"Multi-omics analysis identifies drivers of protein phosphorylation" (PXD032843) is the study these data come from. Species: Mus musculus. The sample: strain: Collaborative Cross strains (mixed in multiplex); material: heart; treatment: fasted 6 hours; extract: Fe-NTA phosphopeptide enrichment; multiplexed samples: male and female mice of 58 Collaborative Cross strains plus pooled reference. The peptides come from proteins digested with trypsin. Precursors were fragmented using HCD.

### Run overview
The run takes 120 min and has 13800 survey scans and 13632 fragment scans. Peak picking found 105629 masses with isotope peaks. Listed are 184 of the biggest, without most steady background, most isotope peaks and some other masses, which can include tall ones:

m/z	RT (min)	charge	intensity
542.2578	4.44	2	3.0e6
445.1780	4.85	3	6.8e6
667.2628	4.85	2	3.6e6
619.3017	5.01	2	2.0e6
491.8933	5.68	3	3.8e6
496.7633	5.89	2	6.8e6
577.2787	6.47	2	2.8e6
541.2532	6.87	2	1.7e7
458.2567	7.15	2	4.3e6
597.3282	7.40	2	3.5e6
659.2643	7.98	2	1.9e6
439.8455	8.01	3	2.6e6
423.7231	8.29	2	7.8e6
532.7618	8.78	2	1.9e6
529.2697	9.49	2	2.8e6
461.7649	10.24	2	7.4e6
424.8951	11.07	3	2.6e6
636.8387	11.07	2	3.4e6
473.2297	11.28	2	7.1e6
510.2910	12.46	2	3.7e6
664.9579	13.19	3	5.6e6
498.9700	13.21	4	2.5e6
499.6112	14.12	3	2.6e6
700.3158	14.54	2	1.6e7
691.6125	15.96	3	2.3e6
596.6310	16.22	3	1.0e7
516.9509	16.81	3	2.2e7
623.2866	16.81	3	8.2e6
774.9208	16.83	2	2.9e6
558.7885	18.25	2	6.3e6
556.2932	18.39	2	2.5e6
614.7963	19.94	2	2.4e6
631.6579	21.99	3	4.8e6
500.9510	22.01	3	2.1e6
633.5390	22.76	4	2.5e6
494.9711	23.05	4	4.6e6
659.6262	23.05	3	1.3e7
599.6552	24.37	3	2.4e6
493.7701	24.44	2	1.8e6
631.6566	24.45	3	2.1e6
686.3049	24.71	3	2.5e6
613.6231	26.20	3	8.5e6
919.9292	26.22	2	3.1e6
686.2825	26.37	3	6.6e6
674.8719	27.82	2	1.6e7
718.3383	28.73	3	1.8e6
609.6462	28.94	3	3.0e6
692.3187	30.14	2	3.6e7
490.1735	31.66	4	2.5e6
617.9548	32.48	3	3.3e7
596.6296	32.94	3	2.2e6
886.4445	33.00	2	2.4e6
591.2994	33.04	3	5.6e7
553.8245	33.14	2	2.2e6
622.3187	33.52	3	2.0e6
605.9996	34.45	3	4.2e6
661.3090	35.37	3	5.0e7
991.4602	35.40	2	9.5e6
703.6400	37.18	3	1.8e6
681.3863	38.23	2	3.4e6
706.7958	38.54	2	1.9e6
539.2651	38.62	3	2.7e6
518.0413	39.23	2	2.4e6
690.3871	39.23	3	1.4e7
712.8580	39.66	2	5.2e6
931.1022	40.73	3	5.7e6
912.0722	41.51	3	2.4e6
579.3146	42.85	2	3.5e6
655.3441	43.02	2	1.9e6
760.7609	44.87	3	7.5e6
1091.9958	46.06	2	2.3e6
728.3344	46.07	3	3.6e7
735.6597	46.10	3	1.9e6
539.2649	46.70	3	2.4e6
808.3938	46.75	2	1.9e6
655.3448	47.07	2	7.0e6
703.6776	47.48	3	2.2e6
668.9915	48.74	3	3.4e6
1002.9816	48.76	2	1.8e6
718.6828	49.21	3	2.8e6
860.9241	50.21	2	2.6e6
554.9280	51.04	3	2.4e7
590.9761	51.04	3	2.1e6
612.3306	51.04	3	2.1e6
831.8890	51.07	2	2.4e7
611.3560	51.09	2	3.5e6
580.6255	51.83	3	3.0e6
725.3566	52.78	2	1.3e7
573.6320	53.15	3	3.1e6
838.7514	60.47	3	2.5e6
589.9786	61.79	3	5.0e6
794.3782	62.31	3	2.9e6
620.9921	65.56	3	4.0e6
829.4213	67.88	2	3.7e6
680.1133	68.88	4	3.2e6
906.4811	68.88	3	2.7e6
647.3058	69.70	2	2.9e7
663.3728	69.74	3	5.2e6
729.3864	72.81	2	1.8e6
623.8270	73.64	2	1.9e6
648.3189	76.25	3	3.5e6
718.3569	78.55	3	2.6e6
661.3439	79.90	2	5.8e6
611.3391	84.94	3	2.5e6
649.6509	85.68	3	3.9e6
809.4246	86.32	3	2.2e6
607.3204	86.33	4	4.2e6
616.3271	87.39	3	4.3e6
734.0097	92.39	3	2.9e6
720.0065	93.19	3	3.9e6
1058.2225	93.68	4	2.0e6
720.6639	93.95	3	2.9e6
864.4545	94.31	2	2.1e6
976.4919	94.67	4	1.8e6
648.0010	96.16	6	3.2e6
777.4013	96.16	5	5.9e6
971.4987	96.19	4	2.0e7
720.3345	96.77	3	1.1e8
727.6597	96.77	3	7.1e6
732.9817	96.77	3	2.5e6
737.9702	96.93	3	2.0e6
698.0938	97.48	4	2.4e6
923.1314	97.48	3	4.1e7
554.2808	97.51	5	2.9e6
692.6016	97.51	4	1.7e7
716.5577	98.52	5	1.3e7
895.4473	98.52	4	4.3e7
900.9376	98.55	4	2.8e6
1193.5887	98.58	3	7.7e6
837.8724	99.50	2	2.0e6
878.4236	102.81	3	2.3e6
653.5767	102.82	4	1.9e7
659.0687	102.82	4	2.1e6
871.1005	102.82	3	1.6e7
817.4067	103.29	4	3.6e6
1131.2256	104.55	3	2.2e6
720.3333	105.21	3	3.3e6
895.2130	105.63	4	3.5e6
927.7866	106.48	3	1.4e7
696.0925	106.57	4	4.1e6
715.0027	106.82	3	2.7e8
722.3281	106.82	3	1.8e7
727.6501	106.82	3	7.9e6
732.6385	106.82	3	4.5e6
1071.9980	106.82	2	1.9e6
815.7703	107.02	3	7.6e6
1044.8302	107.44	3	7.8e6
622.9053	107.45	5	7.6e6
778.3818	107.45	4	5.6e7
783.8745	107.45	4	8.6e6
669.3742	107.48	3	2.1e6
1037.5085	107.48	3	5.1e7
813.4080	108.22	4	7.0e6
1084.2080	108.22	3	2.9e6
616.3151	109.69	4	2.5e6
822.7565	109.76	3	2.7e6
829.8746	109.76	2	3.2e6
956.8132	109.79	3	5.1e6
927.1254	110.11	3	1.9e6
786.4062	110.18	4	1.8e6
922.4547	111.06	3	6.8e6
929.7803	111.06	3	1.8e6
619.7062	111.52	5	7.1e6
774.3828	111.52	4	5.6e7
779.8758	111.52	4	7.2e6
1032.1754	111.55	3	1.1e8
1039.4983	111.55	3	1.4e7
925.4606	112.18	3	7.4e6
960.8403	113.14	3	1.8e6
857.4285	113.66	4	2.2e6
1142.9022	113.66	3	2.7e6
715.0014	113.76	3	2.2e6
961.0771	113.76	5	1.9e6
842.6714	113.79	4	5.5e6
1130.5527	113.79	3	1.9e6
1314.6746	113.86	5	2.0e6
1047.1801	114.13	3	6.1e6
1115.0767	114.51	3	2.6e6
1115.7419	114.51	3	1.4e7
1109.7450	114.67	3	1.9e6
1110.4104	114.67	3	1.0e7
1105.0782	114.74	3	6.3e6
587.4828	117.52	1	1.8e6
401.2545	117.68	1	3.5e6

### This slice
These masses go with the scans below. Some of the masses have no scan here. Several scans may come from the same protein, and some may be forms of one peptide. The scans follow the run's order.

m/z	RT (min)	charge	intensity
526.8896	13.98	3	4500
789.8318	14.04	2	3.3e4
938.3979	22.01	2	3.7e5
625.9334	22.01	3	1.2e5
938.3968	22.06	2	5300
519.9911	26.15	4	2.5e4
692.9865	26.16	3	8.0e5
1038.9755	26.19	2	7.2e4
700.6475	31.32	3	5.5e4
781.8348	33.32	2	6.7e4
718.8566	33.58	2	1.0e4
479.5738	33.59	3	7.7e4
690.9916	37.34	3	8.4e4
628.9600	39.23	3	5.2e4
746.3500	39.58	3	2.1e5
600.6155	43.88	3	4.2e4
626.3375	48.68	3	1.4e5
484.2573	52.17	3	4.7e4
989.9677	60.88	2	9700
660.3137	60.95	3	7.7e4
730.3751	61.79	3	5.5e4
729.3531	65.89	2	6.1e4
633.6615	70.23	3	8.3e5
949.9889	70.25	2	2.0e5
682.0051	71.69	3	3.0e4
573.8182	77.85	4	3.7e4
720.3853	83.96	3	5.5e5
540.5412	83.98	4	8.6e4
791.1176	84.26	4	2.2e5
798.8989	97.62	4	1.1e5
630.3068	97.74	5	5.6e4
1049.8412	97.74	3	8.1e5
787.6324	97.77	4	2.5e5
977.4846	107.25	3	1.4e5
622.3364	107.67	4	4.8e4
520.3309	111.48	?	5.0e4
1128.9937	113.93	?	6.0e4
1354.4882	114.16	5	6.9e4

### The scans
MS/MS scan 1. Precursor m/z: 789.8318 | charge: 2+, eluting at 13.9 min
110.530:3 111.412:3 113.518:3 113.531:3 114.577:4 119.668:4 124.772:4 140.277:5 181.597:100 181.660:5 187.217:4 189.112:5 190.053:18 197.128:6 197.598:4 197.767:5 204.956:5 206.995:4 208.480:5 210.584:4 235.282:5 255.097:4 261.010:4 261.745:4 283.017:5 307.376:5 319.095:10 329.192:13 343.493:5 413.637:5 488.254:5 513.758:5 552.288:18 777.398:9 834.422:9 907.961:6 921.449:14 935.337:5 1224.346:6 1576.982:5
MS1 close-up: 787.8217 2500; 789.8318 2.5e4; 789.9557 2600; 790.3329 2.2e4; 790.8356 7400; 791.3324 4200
Fragment matches:
329.192,y3
190.053,b1
319.095,b2
552.288,y6-H3PO4
777.398,y8-H3PO4
834.422,y9-H3PO4
921.449,y10-H3PO4
255.097,b2-CH4SO
Proposed peptide: [Acetyl]-M[Oxidation]EIQSGPQPGS[Phospho]PGR (confidence 0.99)
Source protein: Tubulin--tyrosine ligase-like protein 12 (Ttll12, Q3UDE2)

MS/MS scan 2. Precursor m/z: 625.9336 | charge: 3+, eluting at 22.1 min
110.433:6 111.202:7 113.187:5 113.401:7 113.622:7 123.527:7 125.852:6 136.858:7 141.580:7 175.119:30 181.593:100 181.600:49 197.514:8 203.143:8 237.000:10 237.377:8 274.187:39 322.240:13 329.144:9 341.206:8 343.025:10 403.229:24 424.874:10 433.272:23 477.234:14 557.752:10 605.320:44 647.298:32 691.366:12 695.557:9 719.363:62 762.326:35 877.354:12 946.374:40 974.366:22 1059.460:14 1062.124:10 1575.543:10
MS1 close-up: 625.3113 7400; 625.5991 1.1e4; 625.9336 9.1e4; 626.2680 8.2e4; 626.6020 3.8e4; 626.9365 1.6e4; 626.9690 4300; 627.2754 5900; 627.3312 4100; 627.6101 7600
Fragment matches:
175.119,y1
274.187,y2
403.229,y3
647.298,y5
762.326,y6
877.354,y7
433.272,b1
605.320,b3
719.363,b4
946.374,y8-H3PO4
1059.460,y9-H3PO4
691.366,a4
Proposed peptide: [TMTpro]-QGDNIS[Phospho]DDEDEVR (confidence 0.99)
Source protein: Syntaxin-4 (Stx4, P70452)

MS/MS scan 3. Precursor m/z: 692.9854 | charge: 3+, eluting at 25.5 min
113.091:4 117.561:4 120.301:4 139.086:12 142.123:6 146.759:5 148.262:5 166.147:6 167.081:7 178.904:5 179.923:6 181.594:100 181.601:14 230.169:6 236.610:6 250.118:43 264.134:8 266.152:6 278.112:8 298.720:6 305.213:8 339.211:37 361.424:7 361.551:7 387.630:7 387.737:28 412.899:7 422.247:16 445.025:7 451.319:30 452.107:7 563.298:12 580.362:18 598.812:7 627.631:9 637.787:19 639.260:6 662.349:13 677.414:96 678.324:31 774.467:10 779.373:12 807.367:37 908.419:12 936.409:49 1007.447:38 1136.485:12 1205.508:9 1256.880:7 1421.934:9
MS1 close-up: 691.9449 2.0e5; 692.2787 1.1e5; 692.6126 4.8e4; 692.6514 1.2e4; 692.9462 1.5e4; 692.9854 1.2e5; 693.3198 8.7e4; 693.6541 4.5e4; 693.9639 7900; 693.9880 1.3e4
Fragment matches:
451.319,y1
580.362,y2
677.414,y3
339.211,y3^2
774.467,y4
387.737,y4^2
563.298,b2
678.324,b3
807.367,b4
936.409,b5
1007.447,b6
1136.485,b7
422.247,y5-H3PO4^2
1205.508,b8-H3PO4
779.373,a4
908.419,a5
305.213,intact tag
Proposed peptide: [TMTpro]-EEDEEAES[Phospho]PPEK[TMTpro] (confidence 0.99)
Source protein: Nuclear ubiquitous casein and cyclin-dependent kinase substrate 1 (Nucks1, Q80XU3)

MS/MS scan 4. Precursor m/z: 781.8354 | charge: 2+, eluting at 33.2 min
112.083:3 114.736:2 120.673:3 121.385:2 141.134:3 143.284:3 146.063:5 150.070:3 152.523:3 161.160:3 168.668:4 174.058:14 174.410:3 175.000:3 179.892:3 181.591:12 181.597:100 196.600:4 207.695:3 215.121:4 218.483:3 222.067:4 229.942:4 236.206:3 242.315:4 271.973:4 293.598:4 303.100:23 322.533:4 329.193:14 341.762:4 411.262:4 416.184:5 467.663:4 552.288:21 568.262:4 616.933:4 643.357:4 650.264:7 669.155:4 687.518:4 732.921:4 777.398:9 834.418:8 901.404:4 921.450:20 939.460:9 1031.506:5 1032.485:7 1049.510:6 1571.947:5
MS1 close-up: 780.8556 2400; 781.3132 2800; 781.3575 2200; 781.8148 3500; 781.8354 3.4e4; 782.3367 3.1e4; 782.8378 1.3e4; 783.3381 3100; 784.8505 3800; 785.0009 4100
Relative to scan 1, the neutral mass is about 15.99 Da lighter. Recurring here: scan 1's y3. Shifted by that mass: that scan's b1 to 174.058, b2 to 303.100.
Fragment matches:
329.193,y3
650.264,y6
174.058,b1
303.100,b2
416.184,b3
552.288,y6-H3PO4
777.398,y8-H3PO4
834.418,y9-H3PO4
921.450,y10-H3PO4
1049.510,y11-H3PO4
146.063,a1
Proposed peptide: [Acetyl]-MEIQSGPQPGS[Phospho]PGR (confidence 0.99)
Source protein: Tubulin--tyrosine ligase-like protein 12 (Ttll12, Q3UDE2)

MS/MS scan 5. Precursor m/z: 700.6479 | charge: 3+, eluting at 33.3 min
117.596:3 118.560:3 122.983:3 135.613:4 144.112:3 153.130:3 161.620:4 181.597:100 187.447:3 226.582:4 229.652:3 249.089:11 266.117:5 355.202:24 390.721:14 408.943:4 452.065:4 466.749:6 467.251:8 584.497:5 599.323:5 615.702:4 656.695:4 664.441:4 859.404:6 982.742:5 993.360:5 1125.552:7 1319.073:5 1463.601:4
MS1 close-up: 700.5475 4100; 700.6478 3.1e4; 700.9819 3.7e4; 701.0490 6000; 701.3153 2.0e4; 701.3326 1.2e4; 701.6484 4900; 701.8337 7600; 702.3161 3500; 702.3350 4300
Fragment matches: none made
Proposed peptide: not identified

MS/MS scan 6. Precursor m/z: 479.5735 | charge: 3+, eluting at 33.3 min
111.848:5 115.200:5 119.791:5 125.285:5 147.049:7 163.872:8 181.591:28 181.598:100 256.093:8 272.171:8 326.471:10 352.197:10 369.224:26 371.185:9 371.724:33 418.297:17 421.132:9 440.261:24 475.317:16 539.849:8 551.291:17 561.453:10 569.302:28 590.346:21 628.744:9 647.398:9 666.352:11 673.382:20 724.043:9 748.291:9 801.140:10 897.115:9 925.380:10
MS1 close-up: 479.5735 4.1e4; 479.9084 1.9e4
Fragment matches:
272.171,y2
369.224,y3
440.261,y4
569.302,y5
666.352,y6
418.297,b1
475.317,b2
590.346,b3
352.197,y3-NH3
551.291,y5-H2O
673.382,b4-H3PO4
Proposed peptide: [TMTpro]-LGDT[Phospho]PEAPPR (confidence 0.99)
Source protein: EH domain-binding protein 1-like protein 1 (Ehbp1l1, Q99MS7)

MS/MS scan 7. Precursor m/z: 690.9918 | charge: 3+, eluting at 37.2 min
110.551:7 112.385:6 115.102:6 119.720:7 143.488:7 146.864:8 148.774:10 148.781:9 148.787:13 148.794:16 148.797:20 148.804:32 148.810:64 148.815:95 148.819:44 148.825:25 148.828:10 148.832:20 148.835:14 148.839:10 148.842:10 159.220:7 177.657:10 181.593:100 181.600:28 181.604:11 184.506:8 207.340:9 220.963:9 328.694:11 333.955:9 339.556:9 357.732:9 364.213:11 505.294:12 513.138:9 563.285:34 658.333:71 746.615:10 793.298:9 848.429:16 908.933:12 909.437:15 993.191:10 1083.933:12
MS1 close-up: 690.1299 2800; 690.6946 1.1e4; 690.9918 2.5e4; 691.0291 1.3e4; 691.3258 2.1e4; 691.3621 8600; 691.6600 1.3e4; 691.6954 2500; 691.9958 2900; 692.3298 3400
Fragment matches:
328.694,y5^2
364.213,y6^2
505.294,b2
848.429,b5
563.285,y10-H3PO4^2
658.333,p-H3PO4^3
Proposed peptide: [TMTpro]-AEVEDAS[Phospho]EEAPLRDR (confidence 0.70) or other (confidence 0.30)
Source protein: Sarcalumenin (Srl, Q7TQ48), if the peptide is right

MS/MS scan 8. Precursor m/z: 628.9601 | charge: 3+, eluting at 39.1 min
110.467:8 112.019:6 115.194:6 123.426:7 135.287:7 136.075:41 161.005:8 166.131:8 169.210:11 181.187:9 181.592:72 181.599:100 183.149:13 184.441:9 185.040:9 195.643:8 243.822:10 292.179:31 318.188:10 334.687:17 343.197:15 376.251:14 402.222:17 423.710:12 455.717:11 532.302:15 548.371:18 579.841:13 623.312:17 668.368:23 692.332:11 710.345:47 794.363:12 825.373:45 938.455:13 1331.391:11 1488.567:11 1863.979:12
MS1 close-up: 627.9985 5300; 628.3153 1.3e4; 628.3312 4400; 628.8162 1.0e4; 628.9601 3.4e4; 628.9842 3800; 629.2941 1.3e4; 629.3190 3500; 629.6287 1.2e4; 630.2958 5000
Fragment matches:
623.312,y5
710.345,y6
825.373,y7
938.455,y8
376.251,b1
692.332,y6-H2O
532.302,b3-H3PO4
136.075,Imm-Y
Proposed peptide: [TMTpro]-ASS[Phospho]PGYIDSPTYSR (confidence 0.70) or [TMTpro]-AS[Phospho]SPGYIDSPTYSR (confidence 0.15) or other (confidence 0.15)
These differ only in where the modification sits.
Source protein: Actin-binding LIM protein 3 (Ablim3, Q69ZX8)

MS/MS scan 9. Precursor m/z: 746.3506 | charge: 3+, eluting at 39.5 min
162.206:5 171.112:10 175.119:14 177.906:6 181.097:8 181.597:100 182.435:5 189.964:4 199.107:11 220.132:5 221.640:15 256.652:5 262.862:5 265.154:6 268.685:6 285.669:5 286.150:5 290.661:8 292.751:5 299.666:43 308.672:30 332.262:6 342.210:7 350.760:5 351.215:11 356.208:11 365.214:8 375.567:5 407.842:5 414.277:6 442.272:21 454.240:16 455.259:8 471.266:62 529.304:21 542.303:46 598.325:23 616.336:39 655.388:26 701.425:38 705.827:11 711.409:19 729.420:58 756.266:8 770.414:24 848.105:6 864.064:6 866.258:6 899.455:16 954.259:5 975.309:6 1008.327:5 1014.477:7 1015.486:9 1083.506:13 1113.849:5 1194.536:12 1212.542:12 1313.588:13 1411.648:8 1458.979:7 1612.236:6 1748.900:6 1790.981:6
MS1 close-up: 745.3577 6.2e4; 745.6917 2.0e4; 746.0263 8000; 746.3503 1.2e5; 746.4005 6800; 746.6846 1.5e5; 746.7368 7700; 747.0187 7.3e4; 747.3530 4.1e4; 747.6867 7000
Fragment matches:
175.119,y1
471.266,y4
542.303,y5
655.388,y6
770.414,y7
899.455,y8
1014.477,y9
442.272,b1
221.640,b1^2
529.304,b2
265.154,b2^2
616.336,b3
308.672,b3^2
729.420,b4
365.214,b4^2
286.150,y2-NH3
454.240,y4-NH3
1083.506,y10-H3PO4
1212.542,y11-H3PO4
1313.588,y12-H3PO4
705.827,y13-H3PO4^2
598.325,b3-H2O
299.666,b3-H2O^2
711.409,b4-H2O
356.208,b4-H2O^2
455.259,b6-H2O^2
414.277,a1
701.425,a4
171.112,PT-CO internal
181.097,PT-H2O internal
199.107,PT internal
1015.486,y9 isotope
Proposed peptide: [TMTpro]-HSSLPTES[Phospho]DEDIAPAQR (confidence 0.90) or [TMTpro]-HSSLPT[Phospho]ESDEDIAPAQR (confidence 0.05)
These differ only in where the modification sits.
Source protein: AP-3 complex subunit delta-1 (Ap3d1, O54774)

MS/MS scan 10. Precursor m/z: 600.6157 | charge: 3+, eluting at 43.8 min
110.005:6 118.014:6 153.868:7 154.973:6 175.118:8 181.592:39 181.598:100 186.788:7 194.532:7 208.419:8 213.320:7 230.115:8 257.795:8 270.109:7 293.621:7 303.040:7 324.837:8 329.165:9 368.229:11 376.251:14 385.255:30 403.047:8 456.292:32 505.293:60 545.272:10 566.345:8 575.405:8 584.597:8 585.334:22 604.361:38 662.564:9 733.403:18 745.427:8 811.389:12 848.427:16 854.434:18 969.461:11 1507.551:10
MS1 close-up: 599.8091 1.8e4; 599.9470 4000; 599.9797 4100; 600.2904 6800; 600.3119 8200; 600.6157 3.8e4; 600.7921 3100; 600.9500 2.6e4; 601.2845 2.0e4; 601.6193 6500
Fragment matches:
175.118,y1
385.255,y3
456.292,y4
585.334,y5
376.251,b1
505.293,b2
604.361,b3
733.403,b4
848.427,b5
368.229,y3-NH3
854.434,y8-H3PO4
969.461,y9-H3PO4
Proposed peptide: [TMTpro]-AEVEDAS[Phospho]EEAPLR (confidence 0.99)
Source protein: Sarcalumenin (Srl, Q7TQ48)

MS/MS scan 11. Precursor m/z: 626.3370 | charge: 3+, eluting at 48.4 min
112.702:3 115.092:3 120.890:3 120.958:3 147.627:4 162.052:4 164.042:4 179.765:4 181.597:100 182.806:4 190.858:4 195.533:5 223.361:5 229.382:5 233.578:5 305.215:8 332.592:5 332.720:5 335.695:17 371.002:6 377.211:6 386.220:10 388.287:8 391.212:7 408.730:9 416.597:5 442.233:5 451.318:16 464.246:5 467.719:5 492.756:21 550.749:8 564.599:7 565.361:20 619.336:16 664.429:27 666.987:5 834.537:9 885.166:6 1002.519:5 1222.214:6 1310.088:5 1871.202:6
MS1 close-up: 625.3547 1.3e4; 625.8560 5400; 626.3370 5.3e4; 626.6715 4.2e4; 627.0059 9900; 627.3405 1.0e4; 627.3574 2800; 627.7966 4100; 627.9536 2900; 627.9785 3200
Fragment matches:
451.318,y1
565.361,y2
664.429,y3
332.720,y3^2
834.537,y5
619.336,b4-H3PO4
1002.519,b8-H3PO4
305.215,intact tag
Proposed peptide: [TMTpro]-TGSS[Phospho]PTQGIVNK[TMTpro] (confidence 0.75) or [TMTpro]-TGS[Phospho]SPTQGIVNK[TMTpro] (confidence 0.15)
These differ only in where the modification sits.
Source protein: C-Jun-amino-terminal kinase-interacting protein 3 (Mapk8ip3, Q9ESN9)

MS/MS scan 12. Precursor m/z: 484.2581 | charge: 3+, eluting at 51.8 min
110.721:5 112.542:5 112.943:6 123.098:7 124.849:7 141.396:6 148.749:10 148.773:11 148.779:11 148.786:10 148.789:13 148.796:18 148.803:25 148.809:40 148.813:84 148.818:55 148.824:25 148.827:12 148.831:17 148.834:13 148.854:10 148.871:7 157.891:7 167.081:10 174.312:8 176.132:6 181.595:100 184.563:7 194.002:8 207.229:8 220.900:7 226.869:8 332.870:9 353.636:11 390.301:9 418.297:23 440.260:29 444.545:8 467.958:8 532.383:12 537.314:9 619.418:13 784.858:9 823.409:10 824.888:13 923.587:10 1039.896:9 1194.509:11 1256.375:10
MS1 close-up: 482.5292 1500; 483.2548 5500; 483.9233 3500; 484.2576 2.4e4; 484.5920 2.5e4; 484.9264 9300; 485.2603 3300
Fragment matches:
440.260,y4
537.314,y5
418.297,b1
390.301,a1
Proposed peptide: [TMTpro]-ILSES[Phospho]PPPAR (confidence 0.75) or [TMTpro]-ILS[Phospho]ESPPPAR (confidence 0.15)
These differ only in where the modification sits.
Source protein: Tripartite motif-containing protein 72 (Trim72, Q1XH17)

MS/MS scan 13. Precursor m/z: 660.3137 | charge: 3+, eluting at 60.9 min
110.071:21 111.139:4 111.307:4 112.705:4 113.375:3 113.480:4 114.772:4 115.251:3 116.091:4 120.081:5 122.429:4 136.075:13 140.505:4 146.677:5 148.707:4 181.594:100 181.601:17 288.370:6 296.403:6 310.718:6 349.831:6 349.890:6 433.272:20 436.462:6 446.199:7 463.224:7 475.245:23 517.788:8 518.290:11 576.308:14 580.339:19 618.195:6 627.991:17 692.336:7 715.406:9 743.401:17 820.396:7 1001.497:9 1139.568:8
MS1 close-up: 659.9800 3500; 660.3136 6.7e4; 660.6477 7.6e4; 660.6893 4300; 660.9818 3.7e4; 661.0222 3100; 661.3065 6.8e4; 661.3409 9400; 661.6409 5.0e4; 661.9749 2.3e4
Fragment matches:
463.224,y5
576.308,y6
433.272,b1
580.339,b2
743.401,b3
446.199,y5-NH3
1001.497,y10-H3PO4
475.245,b5-H3PO4^2
715.406,a3
110.071,Imm-H
120.081,Imm-F
136.075,Imm-Y
Proposed peptide: [TMTpro]-QFYHS[Phospho]IQDLSGGSR (confidence 0.99)
Source protein: Serine/threonine-protein kinase A-Raf (Araf, P04627)

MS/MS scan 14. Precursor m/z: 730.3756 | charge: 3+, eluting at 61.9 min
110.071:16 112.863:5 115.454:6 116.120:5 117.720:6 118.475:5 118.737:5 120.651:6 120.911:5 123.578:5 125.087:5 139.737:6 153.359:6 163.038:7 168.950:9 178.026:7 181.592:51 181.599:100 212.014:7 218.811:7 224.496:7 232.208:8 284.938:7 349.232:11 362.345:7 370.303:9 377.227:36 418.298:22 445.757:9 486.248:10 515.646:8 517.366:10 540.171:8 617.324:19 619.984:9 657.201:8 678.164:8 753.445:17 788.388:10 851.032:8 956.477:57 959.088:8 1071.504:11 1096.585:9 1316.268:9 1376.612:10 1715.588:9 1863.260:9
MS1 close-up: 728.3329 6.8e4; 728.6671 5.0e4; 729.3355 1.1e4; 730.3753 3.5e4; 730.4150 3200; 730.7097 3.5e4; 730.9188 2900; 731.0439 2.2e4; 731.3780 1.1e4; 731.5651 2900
Fragment matches: none made
Proposed peptide: none found

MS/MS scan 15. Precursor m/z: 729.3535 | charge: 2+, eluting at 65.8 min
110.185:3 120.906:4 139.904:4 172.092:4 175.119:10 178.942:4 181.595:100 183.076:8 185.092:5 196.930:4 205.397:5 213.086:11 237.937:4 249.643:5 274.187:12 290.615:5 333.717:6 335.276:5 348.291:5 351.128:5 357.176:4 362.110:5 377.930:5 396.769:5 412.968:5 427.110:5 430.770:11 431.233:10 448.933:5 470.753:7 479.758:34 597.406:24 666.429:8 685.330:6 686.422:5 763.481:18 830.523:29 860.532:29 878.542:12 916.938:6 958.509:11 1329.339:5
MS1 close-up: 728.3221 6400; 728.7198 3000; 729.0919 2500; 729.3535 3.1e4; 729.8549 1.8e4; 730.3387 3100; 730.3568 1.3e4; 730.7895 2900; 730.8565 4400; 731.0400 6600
Fragment matches:
175.119,y1
274.187,y2
597.406,y5
431.233,y7^2
958.509,y8
479.758,y8^2
666.429,y6-H3PO4
333.717,y6-H3PO4^2
763.481,y7-H3PO4
860.532,y8-H3PO4
430.770,y8-H3PO4^2
470.753,y8-H2O^2
183.076,b2-H2O
185.092,SP internal
213.086,PD internal
362.110,PPS[Phospho] internal
685.330,PPS[Phospho]PLL internal
Proposed peptide: [Acetyl]-ASSPDPPS[Phospho]PLLVR (confidence 0.99)
Source protein: E3 ubiquitin-protein ligase DTX3L (Dtx3l, Q3UIR3)

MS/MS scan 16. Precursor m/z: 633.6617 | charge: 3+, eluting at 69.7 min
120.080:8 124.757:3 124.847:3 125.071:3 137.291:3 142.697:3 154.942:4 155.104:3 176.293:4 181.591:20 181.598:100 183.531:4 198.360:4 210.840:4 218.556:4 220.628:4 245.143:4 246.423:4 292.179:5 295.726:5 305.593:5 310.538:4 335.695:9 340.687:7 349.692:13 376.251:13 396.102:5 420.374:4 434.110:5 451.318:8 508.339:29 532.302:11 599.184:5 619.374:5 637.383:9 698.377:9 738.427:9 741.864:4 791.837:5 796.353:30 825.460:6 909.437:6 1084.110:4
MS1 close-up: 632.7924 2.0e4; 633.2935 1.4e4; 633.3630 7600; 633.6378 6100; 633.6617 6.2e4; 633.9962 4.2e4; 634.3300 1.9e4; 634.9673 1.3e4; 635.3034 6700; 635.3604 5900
Fragment matches:
451.318,y1
508.339,y2
637.383,y3
738.427,y4
825.460,y5
376.251,b1
619.374,y3-H2O
532.302,b3-H3PO4
796.353,b5-H2O
909.437,b6-H2O
120.080,Imm-F
Proposed peptide: [TMTpro]-AS[Phospho]SPSLFSTEGK[TMTpro] (confidence 0.90)
Source protein: SH3 domain-containing kinase-binding protein 1 (Sh3kbp1, Q8R550)

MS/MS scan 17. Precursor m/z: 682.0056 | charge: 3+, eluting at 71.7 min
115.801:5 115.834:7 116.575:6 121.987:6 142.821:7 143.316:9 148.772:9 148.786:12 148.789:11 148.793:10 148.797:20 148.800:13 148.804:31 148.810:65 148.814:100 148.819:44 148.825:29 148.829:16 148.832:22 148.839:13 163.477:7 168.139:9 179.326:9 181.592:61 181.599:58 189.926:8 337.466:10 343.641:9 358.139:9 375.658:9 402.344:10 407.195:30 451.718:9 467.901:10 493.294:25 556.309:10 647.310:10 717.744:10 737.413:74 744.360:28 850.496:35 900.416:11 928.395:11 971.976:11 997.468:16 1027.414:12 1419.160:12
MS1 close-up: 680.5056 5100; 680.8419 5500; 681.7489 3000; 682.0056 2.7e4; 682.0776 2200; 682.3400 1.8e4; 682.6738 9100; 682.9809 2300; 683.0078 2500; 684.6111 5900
Fragment matches:
116.575,y2^2
647.310,y6
744.360,y7
493.294,b2
737.413,b4
850.496,b5
407.195,y8-H3PO4^2
900.416,y9-H3PO4
997.468,y10-H3PO4
Proposed peptide: [TMTpro]-STPFIVPSS[Phospho]PTEQGGR (confidence 0.95)
Source protein: TP53-binding protein 1 (Tp53bp1, P70399)

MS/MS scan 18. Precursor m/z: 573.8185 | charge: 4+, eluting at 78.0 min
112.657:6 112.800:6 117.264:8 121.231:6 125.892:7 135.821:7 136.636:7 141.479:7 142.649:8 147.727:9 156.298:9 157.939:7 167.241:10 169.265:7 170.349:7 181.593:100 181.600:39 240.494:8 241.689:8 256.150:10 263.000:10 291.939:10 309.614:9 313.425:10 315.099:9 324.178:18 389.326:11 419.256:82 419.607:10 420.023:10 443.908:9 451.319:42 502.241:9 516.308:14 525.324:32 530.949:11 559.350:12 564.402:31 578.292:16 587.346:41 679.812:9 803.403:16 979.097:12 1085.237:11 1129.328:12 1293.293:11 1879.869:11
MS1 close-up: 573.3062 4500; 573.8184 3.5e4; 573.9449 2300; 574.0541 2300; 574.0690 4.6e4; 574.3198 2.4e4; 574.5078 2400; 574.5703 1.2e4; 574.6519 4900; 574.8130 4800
Fragment matches:
451.319,y1
564.402,y2
419.256,b1
516.308,b2
587.346,b3
559.350,a3
Proposed peptide: [TMTpro]-NPAPPVGSAS[Phospho]PQLQIK[TMTpro] (confidence 0.50) or [TMTpro]-NPAPPVGS[Phospho]ASPQLQIK[TMTpro] (confidence 0.40)
These differ only in where the modification sits.
Source protein: MICAL-like protein 1 (Micall1, Q8BGT6)

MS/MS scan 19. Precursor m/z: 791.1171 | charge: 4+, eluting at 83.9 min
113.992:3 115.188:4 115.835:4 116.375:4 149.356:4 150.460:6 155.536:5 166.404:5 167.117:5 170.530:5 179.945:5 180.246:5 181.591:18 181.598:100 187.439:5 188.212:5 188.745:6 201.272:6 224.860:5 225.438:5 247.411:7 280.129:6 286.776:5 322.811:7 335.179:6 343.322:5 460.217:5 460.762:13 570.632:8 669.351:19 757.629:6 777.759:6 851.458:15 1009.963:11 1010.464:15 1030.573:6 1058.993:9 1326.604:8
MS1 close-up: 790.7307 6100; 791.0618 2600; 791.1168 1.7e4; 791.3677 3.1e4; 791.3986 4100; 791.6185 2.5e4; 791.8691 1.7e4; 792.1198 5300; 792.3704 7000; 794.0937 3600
Fragment matches:
460.217,y7^2
1326.604,y10
1009.963,y16^2
669.351,b3
851.458,b5-H3PO4
1010.464,y16^2 isotope
Proposed peptide: [TMTpro]-SYNVT[Phospho]PPPIEESHPYFHEIYSDR (confidence 0.55) or other (confidence 0.45)
Source protein: Bisphosphoglycerate mutase (Bpgm, P15327), if the peptide is right

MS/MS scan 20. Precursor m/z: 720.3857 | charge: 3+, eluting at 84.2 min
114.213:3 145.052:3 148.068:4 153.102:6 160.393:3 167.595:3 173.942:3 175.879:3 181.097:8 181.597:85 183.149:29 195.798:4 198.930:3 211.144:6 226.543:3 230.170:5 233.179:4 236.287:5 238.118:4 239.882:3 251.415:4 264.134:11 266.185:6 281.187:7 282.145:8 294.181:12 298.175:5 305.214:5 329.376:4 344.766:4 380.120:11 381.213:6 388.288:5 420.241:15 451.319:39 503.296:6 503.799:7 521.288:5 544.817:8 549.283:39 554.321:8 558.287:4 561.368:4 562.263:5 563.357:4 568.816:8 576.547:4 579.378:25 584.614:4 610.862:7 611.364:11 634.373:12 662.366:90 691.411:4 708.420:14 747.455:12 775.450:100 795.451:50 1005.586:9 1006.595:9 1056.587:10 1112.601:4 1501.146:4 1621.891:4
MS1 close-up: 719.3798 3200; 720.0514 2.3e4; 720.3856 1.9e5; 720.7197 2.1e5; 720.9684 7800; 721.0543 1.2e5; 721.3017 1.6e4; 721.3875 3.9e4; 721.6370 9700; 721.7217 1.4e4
Fragment matches:
451.319,y1
579.378,y2
708.420,y3
795.451,y4
1005.586,y6
503.296,y6^2
420.241,b1
549.283,b2
662.366,b3
775.450,b4
561.368,y2-H2O
544.817,y7-H3PO4^2
1056.587,b7-H3PO4
521.288,a2
634.373,a3
747.455,a4
183.149,LP-CO internal
211.144,LP internal
298.175,PIS internal
380.120,PTT[Phospho] internal
305.214,intact tag
503.799,y6^2 isotope
1006.595,y6 isotope
Proposed peptide: [TMTpro]-DEILPTT[Phospho]PISEQK[TMTpro] (confidence 0.90) or [TMTpro]-DEILPT[Phospho]TPISEQK[TMTpro] (confidence 0.05)
These differ only in where the modification sits.
Source protein: Small ribosomal subunit protein uS3 (Rps3, P62908)

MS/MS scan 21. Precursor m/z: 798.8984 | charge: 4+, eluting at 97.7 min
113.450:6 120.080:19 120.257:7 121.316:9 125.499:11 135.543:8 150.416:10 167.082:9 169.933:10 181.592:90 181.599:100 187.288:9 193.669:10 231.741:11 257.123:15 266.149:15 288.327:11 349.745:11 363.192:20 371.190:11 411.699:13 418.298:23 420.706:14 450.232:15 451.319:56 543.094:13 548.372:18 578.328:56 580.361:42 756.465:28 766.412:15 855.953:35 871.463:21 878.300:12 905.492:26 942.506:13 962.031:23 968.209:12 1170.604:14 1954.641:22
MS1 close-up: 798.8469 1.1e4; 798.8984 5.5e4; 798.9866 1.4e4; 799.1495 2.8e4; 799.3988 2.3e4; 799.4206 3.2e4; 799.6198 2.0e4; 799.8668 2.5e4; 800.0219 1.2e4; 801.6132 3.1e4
Fragment matches: none made
Proposed peptide: unassigned

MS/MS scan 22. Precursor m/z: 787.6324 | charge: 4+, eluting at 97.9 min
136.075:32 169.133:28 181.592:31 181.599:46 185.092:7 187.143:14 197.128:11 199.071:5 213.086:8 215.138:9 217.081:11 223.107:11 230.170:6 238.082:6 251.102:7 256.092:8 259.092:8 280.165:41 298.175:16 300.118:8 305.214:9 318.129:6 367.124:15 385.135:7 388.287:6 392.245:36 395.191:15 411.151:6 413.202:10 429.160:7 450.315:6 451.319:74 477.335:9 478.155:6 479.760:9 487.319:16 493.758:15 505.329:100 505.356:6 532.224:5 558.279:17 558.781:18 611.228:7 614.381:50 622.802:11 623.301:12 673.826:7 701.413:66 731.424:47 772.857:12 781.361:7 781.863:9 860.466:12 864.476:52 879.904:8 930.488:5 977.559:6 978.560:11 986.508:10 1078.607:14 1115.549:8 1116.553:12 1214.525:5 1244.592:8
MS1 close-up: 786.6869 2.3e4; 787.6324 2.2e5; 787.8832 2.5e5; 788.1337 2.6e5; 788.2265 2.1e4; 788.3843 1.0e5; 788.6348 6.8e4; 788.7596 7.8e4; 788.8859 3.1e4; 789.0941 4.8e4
Fragment matches:
451.319,y1
614.381,y2
701.413,y3
864.476,y4
977.559,y5
1078.607,y6
392.245,b1
505.329,b2
731.424,b4
860.466,b5
487.319,b2-H2O
986.508,b7-H3PO4
1115.549,b8-H3PO4
1244.592,b9-H3PO4
477.335,a2
169.133,PV-CO internal
185.092,DP-CO internal
187.143,TL-CO internal
197.128,PV internal
199.071,TD-H2O internal
213.086,DP internal
215.138,TL internal
217.081,TD internal
223.107,YS-CO internal
251.102,YS internal
259.092,EE internal
280.165,PVT-H2O internal
298.175,PVT internal
300.118,TDT-H2O internal
318.129,TDT internal
413.202,TVDP internal
136.075,Imm-Y
305.214,intact tag
Proposed peptide: [TMTpro]-SLPEES[Phospho]GEETDTVDPVTLYSYK[TMTpro] (confidence 0.99)
Source protein: Inter-alpha-trypsin inhibitor heavy chain H2 (Itih2, Q61703)

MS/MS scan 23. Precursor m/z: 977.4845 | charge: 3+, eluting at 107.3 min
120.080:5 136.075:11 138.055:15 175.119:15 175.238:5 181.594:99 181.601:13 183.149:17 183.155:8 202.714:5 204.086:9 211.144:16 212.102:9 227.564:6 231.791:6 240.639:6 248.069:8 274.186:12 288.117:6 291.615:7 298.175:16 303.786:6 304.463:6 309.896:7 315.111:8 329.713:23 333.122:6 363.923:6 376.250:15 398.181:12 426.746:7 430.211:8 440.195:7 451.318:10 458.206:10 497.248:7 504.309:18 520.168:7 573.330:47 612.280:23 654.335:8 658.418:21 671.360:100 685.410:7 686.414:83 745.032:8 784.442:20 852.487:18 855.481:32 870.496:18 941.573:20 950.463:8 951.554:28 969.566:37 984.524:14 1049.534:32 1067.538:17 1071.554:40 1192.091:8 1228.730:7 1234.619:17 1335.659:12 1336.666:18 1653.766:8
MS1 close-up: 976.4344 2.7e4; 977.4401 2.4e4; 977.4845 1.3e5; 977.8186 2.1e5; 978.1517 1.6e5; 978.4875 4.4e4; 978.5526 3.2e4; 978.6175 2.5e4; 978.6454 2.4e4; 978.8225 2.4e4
Fragment matches:
175.119,y1
274.186,y2
671.360,y5
784.442,y6
855.481,y7
984.524,y8
1071.554,y9
1234.619,y10
1335.659,y11
1653.766,y14
376.250,b1
504.309,b2
1067.538,b7
654.335,y5-NH3
573.330,b3-H3PO4
686.414,b4-H3PO4
870.496,b6-H3PO4
950.463,b6-H2O
969.566,b7-H3PO4
1049.534,b7-H2O
183.149,LP-CO internal
211.144,LP internal
212.102,PN internal
248.069,SC[Carbamidomethyl] internal
288.117,SEA internal
298.175,LPS internal
315.111,C[Carbamidomethyl]AT-H2O internal
333.122,C[Carbamidomethyl]AT internal
398.181,PNW internal
458.206,PLSC[Carbamidomethyl] internal
497.248,PNWV internal
136.075,Imm-Y
1336.666,y11 isotope
Proposed peptide: [TMTpro]-AQS[Phospho]LPSVPLSC[Carbamidomethyl]ATYSEALPNWVR (confidence 0.99)
Source protein: Patatin-like phospholipase domain-containing protein 2 (Pnpla2, Q8BJ56)

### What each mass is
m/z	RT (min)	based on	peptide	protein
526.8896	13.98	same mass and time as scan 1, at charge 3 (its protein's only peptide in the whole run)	[Acetyl]-M[Oxidation]EIQSGPQPGS[Phospho]PGR	Ttll12 (rests on one peptide)
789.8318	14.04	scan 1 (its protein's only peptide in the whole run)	[Acetyl]-M[Oxidation]EIQSGPQPGS[Phospho]PGR	Ttll12 (rests on one peptide)
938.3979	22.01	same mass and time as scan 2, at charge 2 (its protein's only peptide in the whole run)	[TMTpro]-QGDNIS[Phospho]DDEDEVR	Stx4 (rests on one peptide)
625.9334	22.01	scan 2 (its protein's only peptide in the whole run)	[TMTpro]-QGDNIS[Phospho]DDEDEVR	Stx4 (rests on one peptide)
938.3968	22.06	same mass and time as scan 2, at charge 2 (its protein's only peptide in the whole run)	[TMTpro]-QGDNIS[Phospho]DDEDEVR	Stx4 (rests on one peptide)
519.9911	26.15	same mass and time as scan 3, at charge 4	[TMTpro]-EEDEEAES[Phospho]PPEK[TMTpro]	Nucks1
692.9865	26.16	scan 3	[TMTpro]-EEDEEAES[Phospho]PPEK[TMTpro]	Nucks1
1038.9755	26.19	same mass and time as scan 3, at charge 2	[TMTpro]-EEDEEAES[Phospho]PPEK[TMTpro]	Nucks1
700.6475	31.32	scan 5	unassigned	-
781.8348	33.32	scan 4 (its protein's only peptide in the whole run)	[Acetyl]-MEIQSGPQPGS[Phospho]PGR	Ttll12 (rests on one peptide)
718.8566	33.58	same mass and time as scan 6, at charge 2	[TMTpro]-LGDT[Phospho]PEAPPR	Ehbp1l1
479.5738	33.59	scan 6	[TMTpro]-LGDT[Phospho]PEAPPR	Ehbp1l1
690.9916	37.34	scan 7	[TMTpro]-AEVEDAS[Phospho]EEAPLRDR (uncertain)	Srl, if the peptide is right
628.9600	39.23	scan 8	[TMTpro]-ASS[Phospho]PGYIDSPTYSR (site uncertain)	Ablim3
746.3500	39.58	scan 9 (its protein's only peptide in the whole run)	[TMTpro]-HSSLPTES[Phospho]DEDIAPAQR (site uncertain)	Ap3d1 (rests on one peptide)
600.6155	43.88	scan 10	[TMTpro]-AEVEDAS[Phospho]EEAPLR	Srl
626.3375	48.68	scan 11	[TMTpro]-TGSS[Phospho]PTQGIVNK[TMTpro] (site uncertain)	Mapk8ip3
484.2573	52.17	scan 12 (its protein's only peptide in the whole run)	[TMTpro]-ILSES[Phospho]PPPAR (site uncertain)	Trim72 (rests on one peptide)
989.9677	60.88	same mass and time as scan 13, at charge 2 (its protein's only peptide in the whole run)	[TMTpro]-QFYHS[Phospho]IQDLSGGSR	Araf (rests on one peptide)
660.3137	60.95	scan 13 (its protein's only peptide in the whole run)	[TMTpro]-QFYHS[Phospho]IQDLSGGSR	Araf (rests on one peptide)
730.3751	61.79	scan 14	unassigned	-
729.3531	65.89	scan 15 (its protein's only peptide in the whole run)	[Acetyl]-ASSPDPPS[Phospho]PLLVR	Dtx3l (rests on one peptide)
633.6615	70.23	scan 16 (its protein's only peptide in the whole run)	[TMTpro]-AS[Phospho]SPSLFSTEGK[TMTpro]	Sh3kbp1 (rests on one peptide)
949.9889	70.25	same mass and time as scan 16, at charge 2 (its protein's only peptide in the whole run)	[TMTpro]-AS[Phospho]SPSLFSTEGK[TMTpro]	Sh3kbp1 (rests on one peptide)
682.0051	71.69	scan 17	[TMTpro]-STPFIVPSS[Phospho]PTEQGGR	Tp53bp1
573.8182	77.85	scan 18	[TMTpro]-NPAPPVGSAS[Phospho]PQLQIK[TMTpro] (site uncertain)	Micall1
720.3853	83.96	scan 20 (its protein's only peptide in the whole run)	[TMTpro]-DEILPTT[Phospho]PISEQK[TMTpro] (site uncertain)	Rps3 (rests on one peptide)
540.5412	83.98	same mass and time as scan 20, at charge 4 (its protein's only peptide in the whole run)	[TMTpro]-DEILPTT[Phospho]PISEQK[TMTpro] (site uncertain)	Rps3 (rests on one peptide)
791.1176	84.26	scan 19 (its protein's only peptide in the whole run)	[TMTpro]-SYNVT[Phospho]PPPIEESHPYFHEIYSDR (uncertain)	Bpgm, if the peptide is right (rests on one peptide)
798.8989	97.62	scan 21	unassigned	-
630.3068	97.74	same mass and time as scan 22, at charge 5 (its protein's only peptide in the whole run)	[TMTpro]-SLPEES[Phospho]GEETDTVDPVTLYSYK[TMTpro]	Itih2 (rests on one peptide)
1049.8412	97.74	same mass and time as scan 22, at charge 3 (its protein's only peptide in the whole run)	[TMTpro]-SLPEES[Phospho]GEETDTVDPVTLYSYK[TMTpro]	Itih2 (rests on one peptide)
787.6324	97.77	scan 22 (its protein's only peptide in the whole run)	[TMTpro]-SLPEES[Phospho]GEETDTVDPVTLYSYK[TMTpro]	Itih2 (rests on one peptide)
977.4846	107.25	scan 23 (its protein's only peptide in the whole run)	[TMTpro]-AQS[Phospho]LPSVPLSC[Carbamidomethyl]ATYSEALPNWVR	Pnpla2 (rests on one peptide)
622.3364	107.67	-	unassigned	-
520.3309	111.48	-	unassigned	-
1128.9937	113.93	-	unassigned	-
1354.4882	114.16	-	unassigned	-